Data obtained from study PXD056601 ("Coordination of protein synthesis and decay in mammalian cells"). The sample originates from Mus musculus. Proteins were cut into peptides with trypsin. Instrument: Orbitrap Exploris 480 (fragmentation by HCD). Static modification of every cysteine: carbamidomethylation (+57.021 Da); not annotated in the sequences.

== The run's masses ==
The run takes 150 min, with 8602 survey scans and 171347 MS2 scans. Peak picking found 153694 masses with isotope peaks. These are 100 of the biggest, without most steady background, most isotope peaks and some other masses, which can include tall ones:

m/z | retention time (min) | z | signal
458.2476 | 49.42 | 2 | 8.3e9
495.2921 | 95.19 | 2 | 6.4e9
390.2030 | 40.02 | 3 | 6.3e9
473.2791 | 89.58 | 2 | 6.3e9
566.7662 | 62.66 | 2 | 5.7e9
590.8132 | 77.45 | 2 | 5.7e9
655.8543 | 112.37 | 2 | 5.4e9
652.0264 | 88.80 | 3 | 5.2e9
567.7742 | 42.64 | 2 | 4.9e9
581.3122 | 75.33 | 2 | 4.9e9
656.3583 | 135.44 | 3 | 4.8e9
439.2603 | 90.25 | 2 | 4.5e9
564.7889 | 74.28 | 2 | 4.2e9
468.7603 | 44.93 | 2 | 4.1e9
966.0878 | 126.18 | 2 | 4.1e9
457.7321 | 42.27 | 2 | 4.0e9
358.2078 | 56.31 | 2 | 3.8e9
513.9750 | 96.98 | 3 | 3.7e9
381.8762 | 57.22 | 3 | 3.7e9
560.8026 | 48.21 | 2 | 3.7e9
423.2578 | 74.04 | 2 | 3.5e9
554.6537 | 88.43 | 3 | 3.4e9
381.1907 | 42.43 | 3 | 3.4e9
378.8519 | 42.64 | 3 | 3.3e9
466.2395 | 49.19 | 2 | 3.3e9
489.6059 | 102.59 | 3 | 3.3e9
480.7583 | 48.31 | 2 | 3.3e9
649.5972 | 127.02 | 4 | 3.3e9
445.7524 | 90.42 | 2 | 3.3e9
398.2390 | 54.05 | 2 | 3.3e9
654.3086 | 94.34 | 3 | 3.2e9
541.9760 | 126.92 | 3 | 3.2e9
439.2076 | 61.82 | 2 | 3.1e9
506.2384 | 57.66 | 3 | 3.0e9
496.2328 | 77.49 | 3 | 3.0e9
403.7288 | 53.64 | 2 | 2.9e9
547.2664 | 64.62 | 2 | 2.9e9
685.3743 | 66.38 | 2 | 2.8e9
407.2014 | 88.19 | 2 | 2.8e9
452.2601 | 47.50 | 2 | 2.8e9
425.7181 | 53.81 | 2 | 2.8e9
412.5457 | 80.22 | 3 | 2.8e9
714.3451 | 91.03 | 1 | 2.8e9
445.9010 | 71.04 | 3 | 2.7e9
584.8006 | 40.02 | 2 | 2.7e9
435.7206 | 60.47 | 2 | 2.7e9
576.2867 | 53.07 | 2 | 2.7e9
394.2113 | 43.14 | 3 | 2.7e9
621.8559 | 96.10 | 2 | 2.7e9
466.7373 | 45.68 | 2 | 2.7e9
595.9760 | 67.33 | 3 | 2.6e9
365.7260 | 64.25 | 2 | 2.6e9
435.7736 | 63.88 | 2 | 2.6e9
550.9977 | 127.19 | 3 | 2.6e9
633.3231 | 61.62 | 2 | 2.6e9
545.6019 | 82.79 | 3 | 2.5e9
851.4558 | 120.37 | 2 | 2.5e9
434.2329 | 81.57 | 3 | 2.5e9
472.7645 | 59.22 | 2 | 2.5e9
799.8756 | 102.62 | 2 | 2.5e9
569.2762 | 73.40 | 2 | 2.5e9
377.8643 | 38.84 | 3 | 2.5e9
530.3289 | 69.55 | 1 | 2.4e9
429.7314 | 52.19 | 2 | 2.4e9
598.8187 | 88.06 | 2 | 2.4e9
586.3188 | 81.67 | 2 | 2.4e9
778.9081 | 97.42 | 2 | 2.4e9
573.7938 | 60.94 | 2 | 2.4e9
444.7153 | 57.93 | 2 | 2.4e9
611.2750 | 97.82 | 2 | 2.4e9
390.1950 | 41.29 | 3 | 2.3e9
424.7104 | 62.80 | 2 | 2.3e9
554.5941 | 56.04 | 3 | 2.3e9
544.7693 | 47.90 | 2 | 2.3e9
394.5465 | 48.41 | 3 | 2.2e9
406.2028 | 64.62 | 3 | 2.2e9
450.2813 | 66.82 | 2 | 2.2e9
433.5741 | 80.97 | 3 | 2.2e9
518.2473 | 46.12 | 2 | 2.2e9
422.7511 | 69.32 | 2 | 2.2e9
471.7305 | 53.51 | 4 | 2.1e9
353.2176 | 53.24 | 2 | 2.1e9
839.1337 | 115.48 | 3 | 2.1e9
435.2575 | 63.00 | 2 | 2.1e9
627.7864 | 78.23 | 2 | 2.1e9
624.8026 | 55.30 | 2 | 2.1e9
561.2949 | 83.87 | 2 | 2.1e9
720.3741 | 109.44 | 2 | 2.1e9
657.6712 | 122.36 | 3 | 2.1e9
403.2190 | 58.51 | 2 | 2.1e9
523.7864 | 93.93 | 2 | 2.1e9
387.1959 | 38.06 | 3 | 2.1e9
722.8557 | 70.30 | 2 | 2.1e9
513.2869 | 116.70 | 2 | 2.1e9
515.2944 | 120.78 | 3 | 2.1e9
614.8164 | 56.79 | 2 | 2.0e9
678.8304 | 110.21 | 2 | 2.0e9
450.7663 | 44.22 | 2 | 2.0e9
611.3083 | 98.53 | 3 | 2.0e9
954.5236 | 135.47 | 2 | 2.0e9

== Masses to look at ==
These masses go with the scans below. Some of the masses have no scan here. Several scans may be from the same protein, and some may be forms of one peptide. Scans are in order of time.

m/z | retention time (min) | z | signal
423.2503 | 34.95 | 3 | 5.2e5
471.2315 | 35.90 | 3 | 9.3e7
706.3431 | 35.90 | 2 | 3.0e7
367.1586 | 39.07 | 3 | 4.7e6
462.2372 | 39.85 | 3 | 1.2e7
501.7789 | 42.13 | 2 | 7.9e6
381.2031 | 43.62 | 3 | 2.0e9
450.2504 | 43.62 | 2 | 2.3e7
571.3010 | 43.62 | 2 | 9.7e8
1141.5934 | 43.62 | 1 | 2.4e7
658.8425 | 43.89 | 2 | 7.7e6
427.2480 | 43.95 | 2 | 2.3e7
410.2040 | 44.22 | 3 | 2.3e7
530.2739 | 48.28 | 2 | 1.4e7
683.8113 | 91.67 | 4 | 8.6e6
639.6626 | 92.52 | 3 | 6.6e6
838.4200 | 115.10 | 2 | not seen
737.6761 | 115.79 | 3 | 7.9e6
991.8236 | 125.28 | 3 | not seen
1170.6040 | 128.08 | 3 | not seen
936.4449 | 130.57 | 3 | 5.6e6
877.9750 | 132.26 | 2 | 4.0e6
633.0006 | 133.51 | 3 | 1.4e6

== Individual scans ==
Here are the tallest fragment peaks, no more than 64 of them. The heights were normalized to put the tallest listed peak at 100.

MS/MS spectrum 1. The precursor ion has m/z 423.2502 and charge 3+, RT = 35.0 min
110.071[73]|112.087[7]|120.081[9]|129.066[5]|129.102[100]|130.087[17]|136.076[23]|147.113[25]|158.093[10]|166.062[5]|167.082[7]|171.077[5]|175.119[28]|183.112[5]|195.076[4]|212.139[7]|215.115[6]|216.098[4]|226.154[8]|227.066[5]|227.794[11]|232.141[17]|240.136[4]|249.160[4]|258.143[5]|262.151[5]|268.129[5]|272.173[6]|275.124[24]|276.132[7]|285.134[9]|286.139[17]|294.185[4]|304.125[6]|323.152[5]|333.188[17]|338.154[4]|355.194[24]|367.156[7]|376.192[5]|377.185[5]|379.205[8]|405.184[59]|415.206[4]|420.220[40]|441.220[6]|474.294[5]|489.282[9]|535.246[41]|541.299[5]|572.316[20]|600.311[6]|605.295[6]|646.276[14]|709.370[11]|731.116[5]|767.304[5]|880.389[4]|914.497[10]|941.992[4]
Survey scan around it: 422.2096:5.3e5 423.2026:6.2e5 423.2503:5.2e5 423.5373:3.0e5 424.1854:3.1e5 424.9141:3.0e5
Matched peaks: 129.102 y_1-H2O | 130.087 y_1-NH3 | 147.113 y_1 | 226.154 b_2 | 474.294 y_4 | 914.497 y_8
Leading candidate: KPKPTNQVEVK
Confidence: 70%
Not ruled out: something else (30%)
Looks chimeric with: M(+15.99)KELSQDSTGR/3 at m/z 423.20, with 175.119 y_1 | 232.141 y_2 | 333.188 y_3 | 420.220 y_4 | 535.246 y_5 | 605.295 b_5

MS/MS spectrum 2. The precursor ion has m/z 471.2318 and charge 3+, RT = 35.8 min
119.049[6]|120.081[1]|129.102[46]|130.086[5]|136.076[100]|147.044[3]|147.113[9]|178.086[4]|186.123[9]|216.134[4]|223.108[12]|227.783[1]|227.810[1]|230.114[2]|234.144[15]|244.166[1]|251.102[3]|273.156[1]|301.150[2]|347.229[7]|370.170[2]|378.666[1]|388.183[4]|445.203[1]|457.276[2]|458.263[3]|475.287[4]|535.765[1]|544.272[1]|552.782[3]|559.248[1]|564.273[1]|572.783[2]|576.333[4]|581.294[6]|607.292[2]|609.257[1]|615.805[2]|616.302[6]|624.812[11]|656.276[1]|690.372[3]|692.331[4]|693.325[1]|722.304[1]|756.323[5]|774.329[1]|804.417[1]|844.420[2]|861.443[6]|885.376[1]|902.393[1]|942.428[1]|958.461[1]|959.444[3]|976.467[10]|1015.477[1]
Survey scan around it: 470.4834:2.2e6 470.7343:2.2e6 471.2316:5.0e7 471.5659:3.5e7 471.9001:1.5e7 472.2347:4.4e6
Matched peaks: 129.102 y_1-H2O | 130.086 y_1-NH3 | 136.076 imm. Y | 147.113 y_1 | 186.123 int GK | 216.134 y_2-H2O | 223.108 a_2 | 230.114 int TQ | 234.144 y_2 | 251.102 b_2 | 273.156 int SGK | 301.150 int GKD | 347.229 y_3 | 388.183 int SGKD | 457.276 y_4-H2O | 458.263 y_4-NH3 | 475.287 y_4 | 544.272 y_10-NH3^2+ | 552.782 y_10^2+ | 572.783 y_11-NH3^2+ | 576.333 y_5 | 581.294 y_11^2+ | 615.805 y_12-H2O^2+ | 616.302 y_12-NH3^2+ | 624.812 y_12^2+ | 690.372 y_6 | 722.304 b_7 | 804.417 y_7 | 844.420 y_8-NH3 | 861.443 y_8 | 958.461 y_9-H2O | 959.444 y_9-NH3 | 976.467 y_9
Leading candidate: YSGKDGNNTQLSK
Confidence: 99%

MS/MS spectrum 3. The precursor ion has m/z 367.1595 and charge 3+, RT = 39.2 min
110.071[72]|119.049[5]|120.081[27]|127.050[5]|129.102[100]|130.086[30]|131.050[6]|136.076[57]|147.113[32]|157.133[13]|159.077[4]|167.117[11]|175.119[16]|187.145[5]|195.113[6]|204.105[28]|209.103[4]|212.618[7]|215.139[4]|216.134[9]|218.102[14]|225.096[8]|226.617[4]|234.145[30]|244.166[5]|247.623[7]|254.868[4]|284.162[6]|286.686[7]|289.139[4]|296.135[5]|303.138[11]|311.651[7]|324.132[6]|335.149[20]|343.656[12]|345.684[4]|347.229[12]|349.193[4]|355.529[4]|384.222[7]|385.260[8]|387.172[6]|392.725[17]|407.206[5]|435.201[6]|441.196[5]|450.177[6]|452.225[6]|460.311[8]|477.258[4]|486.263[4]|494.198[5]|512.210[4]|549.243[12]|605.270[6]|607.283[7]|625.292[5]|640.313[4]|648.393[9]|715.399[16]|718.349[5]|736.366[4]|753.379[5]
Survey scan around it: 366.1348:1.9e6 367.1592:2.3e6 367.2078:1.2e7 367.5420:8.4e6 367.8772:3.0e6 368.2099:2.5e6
Matched peaks: 110.071 imm. H | 136.076 imm. Y | 175.119 y_1 | 335.149 y_2 | 343.656 y_5^2+ | 387.172 y_6^2+ | 450.177 y_3 | 549.243 y_4
Leading candidate: YYSHVDCR
Confidence: 99%
Looks chimeric with: KDAHSTLLSK/3 at m/z 367.21, with 147.113 y_1 | 234.145 y_2 | 347.229 y_3 | 452.225 b_4 | 460.311 y_4 | 648.393 y_6

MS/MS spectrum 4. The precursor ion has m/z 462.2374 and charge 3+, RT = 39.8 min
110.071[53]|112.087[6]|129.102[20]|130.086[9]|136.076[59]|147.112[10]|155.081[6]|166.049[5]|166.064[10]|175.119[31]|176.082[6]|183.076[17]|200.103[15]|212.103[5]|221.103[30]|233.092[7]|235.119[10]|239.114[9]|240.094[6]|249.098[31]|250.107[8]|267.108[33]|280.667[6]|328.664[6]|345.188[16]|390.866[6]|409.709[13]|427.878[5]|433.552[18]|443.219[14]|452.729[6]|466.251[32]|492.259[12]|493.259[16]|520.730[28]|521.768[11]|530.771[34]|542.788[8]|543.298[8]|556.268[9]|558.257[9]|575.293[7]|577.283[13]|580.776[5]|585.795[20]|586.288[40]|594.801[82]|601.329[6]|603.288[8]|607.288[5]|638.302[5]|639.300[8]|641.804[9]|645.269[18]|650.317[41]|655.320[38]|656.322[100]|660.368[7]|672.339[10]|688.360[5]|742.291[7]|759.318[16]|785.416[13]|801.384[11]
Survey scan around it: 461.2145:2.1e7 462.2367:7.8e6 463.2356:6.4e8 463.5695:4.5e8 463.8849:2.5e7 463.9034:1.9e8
Matched peaks: 110.071 imm. H | 112.087 imm. R-NH3 | 129.102 y_1-H2O | 130.086 y_1-NH3 | 136.076 imm. Y | 147.112 y_1 | 212.103 b_4-NH3^2+ | 520.730 b_9^2+ | 575.293 a_5 | 603.288 b_5
Leading candidate: REPGYHENGVVK
Confidence: 90%

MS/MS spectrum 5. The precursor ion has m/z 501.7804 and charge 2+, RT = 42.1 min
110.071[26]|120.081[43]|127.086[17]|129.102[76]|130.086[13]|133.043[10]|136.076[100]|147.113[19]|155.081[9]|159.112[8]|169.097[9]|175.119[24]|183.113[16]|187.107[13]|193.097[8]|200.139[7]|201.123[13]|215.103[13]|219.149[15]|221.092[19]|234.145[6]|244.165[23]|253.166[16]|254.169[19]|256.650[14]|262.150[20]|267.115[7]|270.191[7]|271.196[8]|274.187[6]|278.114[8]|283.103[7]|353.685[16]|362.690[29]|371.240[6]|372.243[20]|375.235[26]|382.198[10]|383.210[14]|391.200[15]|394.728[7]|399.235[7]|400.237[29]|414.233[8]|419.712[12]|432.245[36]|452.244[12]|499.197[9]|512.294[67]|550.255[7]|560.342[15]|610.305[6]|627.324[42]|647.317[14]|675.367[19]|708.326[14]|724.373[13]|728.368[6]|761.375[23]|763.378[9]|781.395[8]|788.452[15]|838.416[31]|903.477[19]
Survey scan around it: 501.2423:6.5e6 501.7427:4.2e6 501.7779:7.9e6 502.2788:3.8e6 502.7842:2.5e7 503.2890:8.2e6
Matched peaks: 129.102 y_1-H2O | 130.086 y_1-NH3 | 147.113 y_1 | 187.107 a_2 | 215.103 b_2 | 234.145 y_2 | 394.728 y_7^2+ | 414.233 y_4-H2O | 432.245 y_4 | 452.244 y_8^2+ | 560.342 y_5 | 675.367 y_6 | 788.452 y_7 | 903.477 y_8
Leading candidate: VDLDKPTSK
Confidence: 90%

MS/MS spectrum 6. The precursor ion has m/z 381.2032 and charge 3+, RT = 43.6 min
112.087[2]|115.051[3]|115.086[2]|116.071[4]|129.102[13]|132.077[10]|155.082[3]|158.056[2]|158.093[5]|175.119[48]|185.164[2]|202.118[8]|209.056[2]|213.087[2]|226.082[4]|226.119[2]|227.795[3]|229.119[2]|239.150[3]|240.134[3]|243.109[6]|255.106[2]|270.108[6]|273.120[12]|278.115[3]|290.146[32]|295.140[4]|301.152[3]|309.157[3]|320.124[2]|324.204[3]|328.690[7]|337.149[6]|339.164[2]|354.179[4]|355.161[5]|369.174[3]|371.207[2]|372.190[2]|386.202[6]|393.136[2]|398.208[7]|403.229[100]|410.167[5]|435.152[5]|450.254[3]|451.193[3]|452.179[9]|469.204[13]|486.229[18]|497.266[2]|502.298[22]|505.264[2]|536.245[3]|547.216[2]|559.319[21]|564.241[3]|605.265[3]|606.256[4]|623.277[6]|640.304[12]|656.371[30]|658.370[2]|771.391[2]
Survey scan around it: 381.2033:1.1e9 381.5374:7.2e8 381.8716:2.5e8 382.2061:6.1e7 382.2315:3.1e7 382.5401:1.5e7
Matched peaks: 112.087 imm. R-NH3 | 155.082 int PG | 158.093 y_1-NH3 | 175.119 y_1 | 202.118 y_3^2+ | 213.087 int DP | 226.082 b_2-NH3 | 229.119 int LD | 243.109 b_2 | 270.108 int DPG | 273.120 y_2-NH3 | 290.146 y_2 | 328.690 y_6^2+ | 354.179 b_3-NH3 | 369.174 int DPGV | 371.207 b_3 | 372.190 int QKD | 386.202 y_7^2+ | 403.229 y_3 | 450.254 y_8^2+ | 469.204 b_4-NH3 | 486.229 b_4 | 502.298 y_4 | 559.319 y_5 | 623.277 b_6-NH3 | 640.304 b_6 | 656.371 y_6
Leading candidate: NQKDPGVLDR
Confidence: 99%

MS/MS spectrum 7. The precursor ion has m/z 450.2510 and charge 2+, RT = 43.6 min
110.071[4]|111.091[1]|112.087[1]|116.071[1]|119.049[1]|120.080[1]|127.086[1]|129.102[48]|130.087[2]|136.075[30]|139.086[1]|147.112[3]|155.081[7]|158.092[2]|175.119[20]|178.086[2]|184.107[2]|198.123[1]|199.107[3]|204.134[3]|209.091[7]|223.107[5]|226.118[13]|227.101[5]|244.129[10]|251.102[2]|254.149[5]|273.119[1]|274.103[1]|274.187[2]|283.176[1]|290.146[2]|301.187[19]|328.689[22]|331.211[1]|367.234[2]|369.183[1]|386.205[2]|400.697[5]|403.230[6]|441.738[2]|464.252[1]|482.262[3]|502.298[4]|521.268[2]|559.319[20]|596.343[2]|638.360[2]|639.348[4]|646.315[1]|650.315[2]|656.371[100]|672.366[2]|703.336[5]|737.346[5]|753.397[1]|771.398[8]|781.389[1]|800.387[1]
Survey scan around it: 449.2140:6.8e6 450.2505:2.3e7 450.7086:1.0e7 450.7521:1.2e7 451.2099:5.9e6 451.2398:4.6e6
Compared with scan 6, this peptide measures about 242.10 Da lighter. The two peak together, so the shorter may have broken off the longer in the ion source. Shared peaks include scan 6's y_1, y_2, y_3, y_4, y_5, y_6, y_6^2+ and y_7^2+. Shifted by that mass: scan 6's b_4 to 244.129 (b_2 here).
Matched peaks: 112.087 imm. R-NH3 | 127.086 int PG-CO | 155.081 int PG | 158.092 y_1-NH3 | 175.119 y_1 | 226.118 b_2-H2O | 227.101 b_2-NH3 | 244.129 b_2 | 254.149 int PGV | 273.119 y_2-NH3 | 290.146 y_2 | 328.689 y_6^2+ | 367.234 int PGVL | 386.205 y_7^2+ | 403.230 y_3 | 441.738 precursor-NH3^2+ | 482.262 int PGVLD | 502.298 y_4 | 559.319 y_5 | 638.360 y_6-H2O | 639.348 y_6-NH3 | 656.371 y_6 | 771.398 y_7
Leading candidate: KDPGVLDR
Confidence: 99%

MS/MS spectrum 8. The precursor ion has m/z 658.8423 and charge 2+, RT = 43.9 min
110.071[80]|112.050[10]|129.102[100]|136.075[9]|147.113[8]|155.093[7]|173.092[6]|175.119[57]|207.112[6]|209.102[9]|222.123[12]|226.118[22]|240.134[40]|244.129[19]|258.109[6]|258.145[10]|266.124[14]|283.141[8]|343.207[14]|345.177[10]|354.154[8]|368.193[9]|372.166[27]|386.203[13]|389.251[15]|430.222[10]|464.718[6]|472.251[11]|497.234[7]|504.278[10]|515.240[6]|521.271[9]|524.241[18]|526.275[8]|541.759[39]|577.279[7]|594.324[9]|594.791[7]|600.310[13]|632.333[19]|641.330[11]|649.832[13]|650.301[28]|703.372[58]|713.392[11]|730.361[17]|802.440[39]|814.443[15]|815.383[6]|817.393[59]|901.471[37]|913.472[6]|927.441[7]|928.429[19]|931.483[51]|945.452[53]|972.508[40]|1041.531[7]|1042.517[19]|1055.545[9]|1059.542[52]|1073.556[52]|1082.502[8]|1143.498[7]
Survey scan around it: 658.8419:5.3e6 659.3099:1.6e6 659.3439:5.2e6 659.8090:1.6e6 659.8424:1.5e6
Matched peaks: 175.119 y_1 | 240.134 b_2-H2O | 258.145 b_2 | 368.193 b_3-H2O | 386.203 b_3 | 389.251 y_3 | 464.718 b_8^2+ | 497.234 b_4-H2O | 504.278 y_4 | 515.240 b_4 | 521.271 y_9-H2O^2+ | 594.324 y_10^2+ | 632.333 y_5 | 649.832 precursor-H2O^2+ | 703.372 y_6 | 802.440 y_7 | 913.472 y_8-H2O | 928.429 b_8 | 931.483 y_8 | 1041.531 y_9-H2O | 1042.517 y_9-NH3 | 1059.542 y_9
Leading candidate: EKQEVAQDTLR
Confidence: 99%
Looks chimeric with: YAHQSGFHVDR/2 at m/z 658.81, with 372.166 b_3 | 526.275 y_4 | 730.361 y_6 | 817.393 y_7 | 945.452 y_8

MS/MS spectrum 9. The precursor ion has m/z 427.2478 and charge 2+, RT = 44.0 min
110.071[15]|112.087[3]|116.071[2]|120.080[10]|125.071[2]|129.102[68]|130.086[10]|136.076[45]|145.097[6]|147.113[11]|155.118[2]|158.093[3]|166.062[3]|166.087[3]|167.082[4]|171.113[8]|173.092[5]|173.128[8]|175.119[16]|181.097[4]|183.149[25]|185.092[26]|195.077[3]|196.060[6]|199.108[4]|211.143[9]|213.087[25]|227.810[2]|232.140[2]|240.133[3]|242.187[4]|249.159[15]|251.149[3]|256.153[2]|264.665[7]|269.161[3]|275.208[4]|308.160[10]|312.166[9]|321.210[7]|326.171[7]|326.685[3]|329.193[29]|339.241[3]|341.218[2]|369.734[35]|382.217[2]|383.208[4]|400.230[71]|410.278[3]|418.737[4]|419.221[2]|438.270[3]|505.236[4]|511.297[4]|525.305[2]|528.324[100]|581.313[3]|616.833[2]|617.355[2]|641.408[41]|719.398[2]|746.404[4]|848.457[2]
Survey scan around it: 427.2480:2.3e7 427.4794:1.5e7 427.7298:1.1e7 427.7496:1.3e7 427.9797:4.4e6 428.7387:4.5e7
Matched peaks: 112.087 imm. R-NH3 | 158.093 y_1-NH3 | 175.119 y_1 | 183.149 int PL-CO | 185.092 a_2 | 195.077 b_2-H2O | 211.143 int PL | 213.087 b_2 | 232.140 y_2 | 242.187 int LK | 256.153 y_5-NH3^2+ | 264.665 y_5^2+ | 308.160 b_3-H2O | 312.166 y_3-NH3 | 321.210 y_6^2+ | 326.171 b_3 | 329.193 y_3 | 339.241 int PLK | 369.734 y_7^2+ | 382.217 y_4-H2O | 383.208 y_4-NH3 | 400.230 y_4 | 410.278 int PLKA | 418.737 precursor-NH3^2+ | 511.297 y_5-NH3 | 525.305 b_5 | 528.324 y_5 | 641.408 y_6
Leading candidate: DPLKAPGR
Confidence: 99%

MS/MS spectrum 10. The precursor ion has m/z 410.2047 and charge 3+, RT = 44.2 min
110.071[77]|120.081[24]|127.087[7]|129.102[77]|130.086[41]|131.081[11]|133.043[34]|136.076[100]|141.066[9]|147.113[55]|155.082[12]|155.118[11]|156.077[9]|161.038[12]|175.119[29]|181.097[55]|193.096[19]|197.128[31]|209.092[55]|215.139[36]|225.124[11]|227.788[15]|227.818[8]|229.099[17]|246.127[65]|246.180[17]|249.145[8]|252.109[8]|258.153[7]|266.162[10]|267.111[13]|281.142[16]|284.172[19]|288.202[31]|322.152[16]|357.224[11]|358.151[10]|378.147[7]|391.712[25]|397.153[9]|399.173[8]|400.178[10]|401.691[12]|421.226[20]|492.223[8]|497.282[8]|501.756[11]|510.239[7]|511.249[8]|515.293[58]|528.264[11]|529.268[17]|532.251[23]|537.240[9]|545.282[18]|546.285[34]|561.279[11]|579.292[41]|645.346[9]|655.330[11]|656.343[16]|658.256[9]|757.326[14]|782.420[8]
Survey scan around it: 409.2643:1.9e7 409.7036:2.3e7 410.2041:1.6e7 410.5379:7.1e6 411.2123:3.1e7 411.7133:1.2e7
Matched peaks: 110.071 imm. H | 129.102 y_1-H2O | 130.086 y_1-NH3 | 136.076 imm. Y | 147.113 y_1 | 209.092 b_2-H2O | 246.180 y_2 | 358.151 int GYH | 391.712 y_7^2+ | 492.223 b_9^2+ | 501.756 y_9^2+ | 645.346 y_6 | 782.420 y_7
Leading candidate: EPGYHENGVVK
Confidence: 95%

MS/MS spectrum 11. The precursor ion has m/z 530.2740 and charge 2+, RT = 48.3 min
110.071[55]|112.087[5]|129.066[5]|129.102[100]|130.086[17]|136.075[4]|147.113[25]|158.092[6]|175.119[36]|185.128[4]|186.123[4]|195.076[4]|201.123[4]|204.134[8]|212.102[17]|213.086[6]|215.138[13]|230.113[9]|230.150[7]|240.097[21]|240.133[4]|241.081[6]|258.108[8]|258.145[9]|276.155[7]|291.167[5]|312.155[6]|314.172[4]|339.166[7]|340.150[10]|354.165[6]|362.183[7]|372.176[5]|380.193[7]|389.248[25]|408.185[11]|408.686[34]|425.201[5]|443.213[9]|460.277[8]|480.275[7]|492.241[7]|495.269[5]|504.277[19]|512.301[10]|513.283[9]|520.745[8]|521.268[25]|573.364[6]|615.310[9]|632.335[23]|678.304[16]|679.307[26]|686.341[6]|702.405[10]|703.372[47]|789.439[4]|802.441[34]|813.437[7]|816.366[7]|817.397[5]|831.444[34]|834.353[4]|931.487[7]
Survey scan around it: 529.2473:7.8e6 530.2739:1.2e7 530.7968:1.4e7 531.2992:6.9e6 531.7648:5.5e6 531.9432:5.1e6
Against scan 8, the neutral mass is about 257.14 Da lighter. The peaks in common include that scan's y_1, y_3, y_4, y_5, y_6, y_7 and y_8. Shifted by that mass: scan 8's b_4 to 258.108 (b_2 here).
Matched peaks: 112.087 imm. R-NH3 | 158.092 y_1-NH3 | 175.119 y_1 | 230.113 a_2 | 240.097 b_2-H2O | 241.081 b_2-NH3 | 258.108 b_2 | 339.166 b_3-H2O | 340.150 b_3-NH3 | 389.248 y_3 | 504.277 y_4 | 521.268 precursor-H2O^2+ | 615.310 y_5-NH3 | 632.335 y_5 | 686.341 y_6-NH3 | 703.372 y_6 | 802.441 y_7 | 931.487 y_8
Leading candidate: QEVAQDTLR
Confidence: 99%

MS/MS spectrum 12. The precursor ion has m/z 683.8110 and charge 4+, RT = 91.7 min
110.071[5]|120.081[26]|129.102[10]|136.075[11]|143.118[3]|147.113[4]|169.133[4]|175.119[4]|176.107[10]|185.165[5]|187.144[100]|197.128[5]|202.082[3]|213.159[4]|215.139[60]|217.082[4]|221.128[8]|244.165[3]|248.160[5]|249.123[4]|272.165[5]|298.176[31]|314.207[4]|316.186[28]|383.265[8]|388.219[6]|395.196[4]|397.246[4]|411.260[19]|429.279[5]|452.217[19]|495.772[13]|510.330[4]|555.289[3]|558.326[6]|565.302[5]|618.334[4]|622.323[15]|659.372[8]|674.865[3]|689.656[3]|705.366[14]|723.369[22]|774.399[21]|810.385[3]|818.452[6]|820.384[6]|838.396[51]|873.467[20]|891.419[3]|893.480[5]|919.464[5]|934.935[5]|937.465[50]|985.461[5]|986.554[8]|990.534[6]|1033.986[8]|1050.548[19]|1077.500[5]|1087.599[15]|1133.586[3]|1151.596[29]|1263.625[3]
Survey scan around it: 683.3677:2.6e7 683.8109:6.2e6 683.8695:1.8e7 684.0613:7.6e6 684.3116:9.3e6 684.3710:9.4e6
Matched peaks: 110.071 imm. H | 120.081 imm. F | 136.075 imm. Y | 175.119 y_1 | 221.128 a_2 | 249.123 b_2 | 316.186 y_8^3+ | 618.334 y_5 | 689.656 y_18^3+ | 705.366 y_6 | 818.452 y_7 | 891.419 y_15^2+ | 934.935 y_16^2+ | 985.461 y_17^2+ | 1033.986 y_18^2+ | 1077.500 y_19^2+ | 1263.625 y_11
Leading candidate: FTNSESPTSYSHMDSDKLSGLWSR
Confidence: 99%
Looks chimeric with: TLTIVDTGIGM(+15.99)TK/2 at m/z 683.37, with 147.113 y_1 | 215.139 b_2 | 248.160 y_2 | 395.196 y_3 | 452.217 y_4 | 565.302 y_5 | 622.323 y_6 | 723.369 y_7 | 838.396 y_8 | 937.465 y_9 | 1050.548 y_10 | 1151.596 y_11

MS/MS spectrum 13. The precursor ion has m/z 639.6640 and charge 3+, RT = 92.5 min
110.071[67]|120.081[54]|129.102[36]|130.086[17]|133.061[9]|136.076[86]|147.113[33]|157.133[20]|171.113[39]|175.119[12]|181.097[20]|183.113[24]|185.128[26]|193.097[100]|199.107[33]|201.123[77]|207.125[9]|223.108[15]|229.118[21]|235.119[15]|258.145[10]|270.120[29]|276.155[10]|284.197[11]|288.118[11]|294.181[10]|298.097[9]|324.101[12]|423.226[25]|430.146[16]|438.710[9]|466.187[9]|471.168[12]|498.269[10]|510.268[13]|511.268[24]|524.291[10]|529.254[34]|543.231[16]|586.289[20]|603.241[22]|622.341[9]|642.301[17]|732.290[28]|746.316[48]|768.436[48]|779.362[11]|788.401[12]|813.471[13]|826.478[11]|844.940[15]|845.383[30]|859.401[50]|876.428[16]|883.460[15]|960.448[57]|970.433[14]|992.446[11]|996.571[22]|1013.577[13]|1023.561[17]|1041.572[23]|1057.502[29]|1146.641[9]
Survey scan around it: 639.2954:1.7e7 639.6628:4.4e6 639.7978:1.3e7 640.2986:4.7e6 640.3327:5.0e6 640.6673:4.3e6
Matched peaks: 129.102 y_1-H2O | 130.086 y_1-NH3 | 136.076 imm. Y | 147.113 y_1 | 171.113 b_2 | 258.145 a_3 | 438.710 b_8^2+ | 779.362 b_7 | 859.401 b_8-NH3 | 876.428 b_8 | 960.448 b_9-NH3 | 1023.561 y_9-H2O | 1041.572 y_9
Leading candidate: GIDSSYRPTQKDVEPPK
Confidence: 75%
Not ruled out: something else (25%)
Looks chimeric with: GYPTICYFEK/2 at m/z 639.30, with 276.155 y_2 | 423.226 y_3 | 586.289 y_4 | 746.316 y_5 | 1057.502 y_8

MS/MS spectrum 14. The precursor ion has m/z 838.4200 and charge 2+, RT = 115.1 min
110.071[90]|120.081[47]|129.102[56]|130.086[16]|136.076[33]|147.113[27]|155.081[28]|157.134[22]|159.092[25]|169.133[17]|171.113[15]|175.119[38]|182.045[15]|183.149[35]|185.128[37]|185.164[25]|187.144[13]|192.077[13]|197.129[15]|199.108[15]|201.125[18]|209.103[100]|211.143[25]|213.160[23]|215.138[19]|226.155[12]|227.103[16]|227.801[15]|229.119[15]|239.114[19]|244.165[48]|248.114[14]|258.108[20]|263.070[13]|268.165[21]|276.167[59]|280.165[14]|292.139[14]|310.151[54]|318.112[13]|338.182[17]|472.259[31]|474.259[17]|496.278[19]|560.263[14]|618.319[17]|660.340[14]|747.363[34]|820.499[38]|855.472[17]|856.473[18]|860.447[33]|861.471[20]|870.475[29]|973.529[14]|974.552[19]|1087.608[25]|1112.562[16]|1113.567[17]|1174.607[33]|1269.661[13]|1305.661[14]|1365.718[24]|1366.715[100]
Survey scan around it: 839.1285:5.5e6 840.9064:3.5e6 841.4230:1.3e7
Matched peaks: 157.134 a_2 | 175.119 y_1 | 185.128 b_2 | 276.167 y_2 | 618.319 y_5 | 747.363 y_6 | 860.447 y_7 | 973.529 y_8 | 1174.607 y_10
Leading candidate: IAADMSNLIENLDTR
Confidence: 99%

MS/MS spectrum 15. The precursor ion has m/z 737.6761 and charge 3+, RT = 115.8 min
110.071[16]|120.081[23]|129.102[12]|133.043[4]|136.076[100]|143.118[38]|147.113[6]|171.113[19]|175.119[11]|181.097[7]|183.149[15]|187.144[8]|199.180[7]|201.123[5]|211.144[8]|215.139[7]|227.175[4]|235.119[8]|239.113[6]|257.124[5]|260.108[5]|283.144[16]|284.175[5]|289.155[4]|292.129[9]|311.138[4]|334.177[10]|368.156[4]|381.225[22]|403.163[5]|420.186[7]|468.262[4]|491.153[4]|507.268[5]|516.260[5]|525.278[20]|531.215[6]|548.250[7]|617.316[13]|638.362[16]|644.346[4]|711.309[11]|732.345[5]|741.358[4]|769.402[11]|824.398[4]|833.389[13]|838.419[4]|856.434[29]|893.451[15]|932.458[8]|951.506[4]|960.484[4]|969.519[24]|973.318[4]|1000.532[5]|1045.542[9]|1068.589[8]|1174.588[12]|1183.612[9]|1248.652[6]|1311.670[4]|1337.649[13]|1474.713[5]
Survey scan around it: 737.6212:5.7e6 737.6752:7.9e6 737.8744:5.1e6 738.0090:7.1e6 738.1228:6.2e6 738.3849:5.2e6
Matched peaks: 110.071 imm. H | 120.081 imm. F | 129.102 y_1-H2O | 133.043 imm. C(cam) | 136.076 imm. Y | 143.118 a_2 | 147.113 y_1 | 171.113 b_2 | 201.123 int LS | 235.119 int PH | 283.144 int YF-CO | 284.175 y_2 | 311.138 int YF | 334.177 b_3 | 381.225 y_3 | 468.262 y_4 | 491.153 int DSCQ | 507.268 y_5-H2O | 525.278 y_5 | 638.362 y_6 | 769.402 y_7 | 838.419 y_8-H2O | 856.434 y_8 | 951.506 y_9-H2O | 969.519 y_9 | 1068.589 y_10 | 1183.612 y_11 | 1311.670 y_12
Leading candidate: AVYFGDSCQDVLSMLGSPHK
Confidence: 99%

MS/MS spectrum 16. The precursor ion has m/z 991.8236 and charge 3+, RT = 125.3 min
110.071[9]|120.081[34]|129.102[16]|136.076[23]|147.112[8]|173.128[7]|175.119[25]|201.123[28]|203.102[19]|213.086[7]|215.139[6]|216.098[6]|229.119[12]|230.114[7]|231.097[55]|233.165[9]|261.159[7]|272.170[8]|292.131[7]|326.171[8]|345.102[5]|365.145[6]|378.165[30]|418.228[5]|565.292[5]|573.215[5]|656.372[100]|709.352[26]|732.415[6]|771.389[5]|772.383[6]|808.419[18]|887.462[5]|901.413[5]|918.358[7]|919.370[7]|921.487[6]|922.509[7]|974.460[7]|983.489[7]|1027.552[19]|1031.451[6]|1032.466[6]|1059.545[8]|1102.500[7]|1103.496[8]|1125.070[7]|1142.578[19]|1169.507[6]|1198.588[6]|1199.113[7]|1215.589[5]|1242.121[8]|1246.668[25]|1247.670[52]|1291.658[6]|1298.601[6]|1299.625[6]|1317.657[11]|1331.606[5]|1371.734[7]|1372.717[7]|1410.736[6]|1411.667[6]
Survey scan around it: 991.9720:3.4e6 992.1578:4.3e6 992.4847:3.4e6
Compared with scan 7, this peptide measures about 2073.96 Da heavier. The peaks in common include scan 7's y_1, y_6 and y_7.
Matched peaks: 120.081 imm. F | 173.128 int LS-CO | 175.119 y_1 | 201.123 int LS | 203.102 a_2 | 213.086 b_2-H2O | 216.098 int NT | 229.119 int LD | 231.097 b_2 | 233.165 int FL-CO | 261.159 int FL | 378.165 b_3 | 656.372 y_6 | 771.389 y_7 | 1027.552 y_9 | 1059.545 y_19^2+ | 1125.070 y_20^2+ | 1142.578 y_10 | 1198.588 y_21^2+ | 1242.121 y_22^2+ | 1371.734 y_12
Leading candidate: TEFLSFMNTELAAFTKN(+0.98)QKDPGVLDR
Confidence: 98%

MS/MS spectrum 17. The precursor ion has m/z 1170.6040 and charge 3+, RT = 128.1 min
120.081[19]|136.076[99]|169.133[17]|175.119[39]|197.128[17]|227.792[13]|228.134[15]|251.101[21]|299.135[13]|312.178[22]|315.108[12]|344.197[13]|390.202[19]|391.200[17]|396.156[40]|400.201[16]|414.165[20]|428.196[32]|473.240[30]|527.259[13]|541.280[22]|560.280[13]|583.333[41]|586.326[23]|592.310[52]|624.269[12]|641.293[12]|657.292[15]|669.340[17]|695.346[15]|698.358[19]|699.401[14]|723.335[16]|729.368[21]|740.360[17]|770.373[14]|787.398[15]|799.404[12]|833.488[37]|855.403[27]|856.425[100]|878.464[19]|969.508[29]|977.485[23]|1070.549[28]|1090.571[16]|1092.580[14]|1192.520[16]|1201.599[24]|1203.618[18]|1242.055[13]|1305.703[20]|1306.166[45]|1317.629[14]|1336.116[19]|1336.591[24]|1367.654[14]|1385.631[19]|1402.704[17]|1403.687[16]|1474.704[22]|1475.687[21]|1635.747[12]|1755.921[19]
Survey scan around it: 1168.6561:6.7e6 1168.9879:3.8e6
Matched peaks: 120.081 imm. F | 299.135 b_3 | 391.200 y_3-NH3 | 527.259 b_5-H2O | 592.310 y_5 | 657.292 b_6-NH3 | 729.368 y_6 | 770.373 b_7-NH3 | 787.398 b_7 | 878.464 y_16^2+ | 977.485 y_8 | 1090.571 y_9 | 1755.921 y_16
Leading candidate: NSPVFELLPCGIIQGEPGAQAQLITFHPSFNK
Confidence: 60%
Not ruled out: something else (40%)

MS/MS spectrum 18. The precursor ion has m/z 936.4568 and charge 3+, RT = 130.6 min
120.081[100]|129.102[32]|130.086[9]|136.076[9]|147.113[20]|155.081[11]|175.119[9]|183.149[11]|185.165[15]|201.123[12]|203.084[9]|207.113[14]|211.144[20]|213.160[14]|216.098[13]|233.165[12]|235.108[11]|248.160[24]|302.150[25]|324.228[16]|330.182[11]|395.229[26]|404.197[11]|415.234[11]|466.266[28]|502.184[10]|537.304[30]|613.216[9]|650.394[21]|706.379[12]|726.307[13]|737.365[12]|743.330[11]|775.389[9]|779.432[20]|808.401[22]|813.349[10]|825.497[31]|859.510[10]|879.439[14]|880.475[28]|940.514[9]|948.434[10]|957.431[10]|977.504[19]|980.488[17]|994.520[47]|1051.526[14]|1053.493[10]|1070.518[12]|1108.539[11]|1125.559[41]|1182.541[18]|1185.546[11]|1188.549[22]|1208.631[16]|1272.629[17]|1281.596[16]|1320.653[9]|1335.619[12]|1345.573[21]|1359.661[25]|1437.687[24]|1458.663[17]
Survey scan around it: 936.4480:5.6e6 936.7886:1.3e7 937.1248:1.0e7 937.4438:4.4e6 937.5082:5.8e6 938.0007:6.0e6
Matched peaks: 120.081 imm. F | 129.102 y_1-H2O | 130.086 y_1-NH3 | 147.113 y_1 | 201.123 int LS | 207.113 int SF-CO | 216.098 int NT | 235.108 int SF | 248.160 y_2 | 395.229 y_3 | 466.266 y_4 | 502.184 b_5 | 537.304 y_5 | 613.216 b_6-NH3 | 726.307 b_7-NH3 | 743.330 b_7 | 779.432 y_7 | 880.475 y_8 | 980.488 y_17-H2O^2+ | 994.520 y_9 | 1108.539 y_10-NH3 | 1125.559 y_10 | 1188.549 b_11 | 1272.629 y_11 | 1335.619 b_12 | 1359.661 y_12
Leading candidate: DGNNTQLSKTEFLSFMNTELAAFTK
Confidence: 99%
Looks chimeric with: EKLCYVALDFEQEMATAASSSSLEK/3 at m/z 936.44, with 737.365 y_7 | 808.401 y_8 | 879.439 y_9 | 1051.526 y_11

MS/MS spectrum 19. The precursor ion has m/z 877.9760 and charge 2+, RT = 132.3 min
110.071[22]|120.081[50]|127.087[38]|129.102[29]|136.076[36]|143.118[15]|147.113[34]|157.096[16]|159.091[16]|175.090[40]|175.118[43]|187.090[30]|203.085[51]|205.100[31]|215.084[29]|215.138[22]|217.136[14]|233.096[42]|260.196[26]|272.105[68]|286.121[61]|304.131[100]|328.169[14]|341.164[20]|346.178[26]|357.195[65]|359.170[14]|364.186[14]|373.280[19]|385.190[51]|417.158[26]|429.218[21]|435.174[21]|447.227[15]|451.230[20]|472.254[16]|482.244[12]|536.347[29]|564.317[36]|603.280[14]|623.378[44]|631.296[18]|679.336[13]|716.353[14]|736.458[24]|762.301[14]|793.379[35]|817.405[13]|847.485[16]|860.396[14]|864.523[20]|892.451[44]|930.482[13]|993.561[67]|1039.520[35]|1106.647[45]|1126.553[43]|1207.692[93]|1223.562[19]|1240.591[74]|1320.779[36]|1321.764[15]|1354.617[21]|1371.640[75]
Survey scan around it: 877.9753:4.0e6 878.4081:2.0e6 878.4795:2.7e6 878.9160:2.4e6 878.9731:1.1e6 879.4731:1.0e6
Matched peaks: 129.102 y_1-H2O | 136.076 imm. Y | 147.113 y_1 | 175.090 a_2 | 203.085 b_2 | 260.196 y_2 | 286.121 b_3-H2O | 304.131 b_3 | 328.169 int TML-H2O | 346.178 int TML | 364.186 int LSY | 373.280 y_3 | 417.158 b_4-H2O | 435.174 b_4 | 447.227 int TMLT | 536.347 y_4 | 623.378 y_5 | 631.296 b_6-H2O | 736.458 y_6 | 847.485 y_7-NH3 | 864.523 y_7 | 993.561 y_8 | 1106.647 y_9 | 1207.692 y_10 | 1320.779 y_11
Leading candidate: AMTMLTIEQLSYLLK
Confidence: 99%

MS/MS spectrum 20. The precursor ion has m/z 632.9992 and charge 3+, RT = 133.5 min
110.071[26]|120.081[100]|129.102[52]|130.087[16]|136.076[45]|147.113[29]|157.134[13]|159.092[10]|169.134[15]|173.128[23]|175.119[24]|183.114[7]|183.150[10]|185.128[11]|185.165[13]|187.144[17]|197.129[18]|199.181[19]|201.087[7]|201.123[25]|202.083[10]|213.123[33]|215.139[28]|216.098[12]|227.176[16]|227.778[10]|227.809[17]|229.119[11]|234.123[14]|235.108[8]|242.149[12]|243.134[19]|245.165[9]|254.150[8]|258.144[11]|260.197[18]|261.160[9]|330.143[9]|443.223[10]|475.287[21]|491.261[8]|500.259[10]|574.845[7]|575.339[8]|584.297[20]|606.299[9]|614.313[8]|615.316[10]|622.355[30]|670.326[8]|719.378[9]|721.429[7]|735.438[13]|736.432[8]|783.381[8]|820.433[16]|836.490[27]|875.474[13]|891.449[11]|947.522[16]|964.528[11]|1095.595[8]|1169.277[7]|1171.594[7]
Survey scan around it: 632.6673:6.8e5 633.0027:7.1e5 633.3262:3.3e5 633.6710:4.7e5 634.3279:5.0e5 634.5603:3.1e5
Matched peaks: 120.081 imm. F | 129.102 y_1-H2O | 130.087 y_1-NH3 | 147.113 y_1 | 202.083 b_2 | 260.197 y_2 | 330.143 b_3 | 443.223 b_4 | 475.287 y_4 | 622.355 y_5 | 670.326 b_7-H2O | 735.438 y_6 | 836.490 y_7 | 947.522 y_8-NH3 | 964.528 y_8 | 1095.595 y_9
Leading candidate: NSQLASSIMQTLFSQLK as its M+1 isotope
Confidence: 99%

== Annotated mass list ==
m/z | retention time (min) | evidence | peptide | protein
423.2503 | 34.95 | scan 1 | KPKPTNQVEVK (uncertain) | Zmynd8, if the peptide is right
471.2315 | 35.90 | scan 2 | YSGKDGNNTQLSK | S100a11
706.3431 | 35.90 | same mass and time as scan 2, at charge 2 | YSGKDGNNTQLSK | S100a11
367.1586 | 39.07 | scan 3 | YYSHVDCR | Pphln1
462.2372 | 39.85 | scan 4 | REPGYHENGVVK | Tram2
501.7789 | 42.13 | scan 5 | VDLDKPTSK | Tgoln1 (or a close relative)
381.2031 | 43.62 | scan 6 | NQKDPGVLDR | S100a11
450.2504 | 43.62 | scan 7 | KDPGVLDR | S100a11
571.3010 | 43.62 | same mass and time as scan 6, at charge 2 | NQKDPGVLDR | S100a11
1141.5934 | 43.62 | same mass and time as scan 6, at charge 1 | NQKDPGVLDR | S100a11
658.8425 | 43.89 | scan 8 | EKQEVAQDTLR | Tor1aip2
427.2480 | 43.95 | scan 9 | DPLKAPGR | Aaas
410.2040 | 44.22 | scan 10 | EPGYHENGVVK | Tram2
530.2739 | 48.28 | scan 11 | QEVAQDTLR | Tor1aip2
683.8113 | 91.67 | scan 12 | FTNSESPTSYSHMDSDKLSGLWSR | Tor1aip2
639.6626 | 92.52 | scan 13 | GIDSSYRPTQKDVEPPK (uncertain) | Ints12, if the peptide is right
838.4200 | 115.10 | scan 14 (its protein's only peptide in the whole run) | IAADMSNLIENLDTR | Pld1 (rests on one peptide)
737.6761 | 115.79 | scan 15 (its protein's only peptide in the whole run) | AVYFGDSCQDVLSMLGSPHK | Phaf1 (rests on one peptide)
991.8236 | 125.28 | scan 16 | TEFLSFMNTELAAFTKN(+0.98)QKDPGVLDR | S100a11
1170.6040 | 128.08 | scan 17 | NSPVFELLPCGIIQGEPGAQAQLITFHPSFNK (uncertain) | Aaas, if the peptide is right
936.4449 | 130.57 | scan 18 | DGNNTQLSKTEFLSFMNTELAAFTK | S100a11
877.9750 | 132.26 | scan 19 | AMTMLTIEQLSYLLK | Zmynd8
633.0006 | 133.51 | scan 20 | NSQLASSIMQTLFSQLK as its M+1 isotope | Fanci

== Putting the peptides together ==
- Scans 2, 6, 7, 16 and 18: 5 peptides of Protein S100-A11 (S100a11, P50543). These scans cover residues 19-57 of its 98 residues.
- Scans 4 and 10: 2 peptides of Translocating chain-associated membrane protein 2 (Tram2, Q924Z5). These scans cover residues 344-355 of its 370 residues.
- Scans 8, 11 and 12: 3 peptides of Torsin-1A-interacting protein 2 (Tor1aip2, Q8BYU6). These scans cover residues 230-240 and 458-481 of its 502 residues.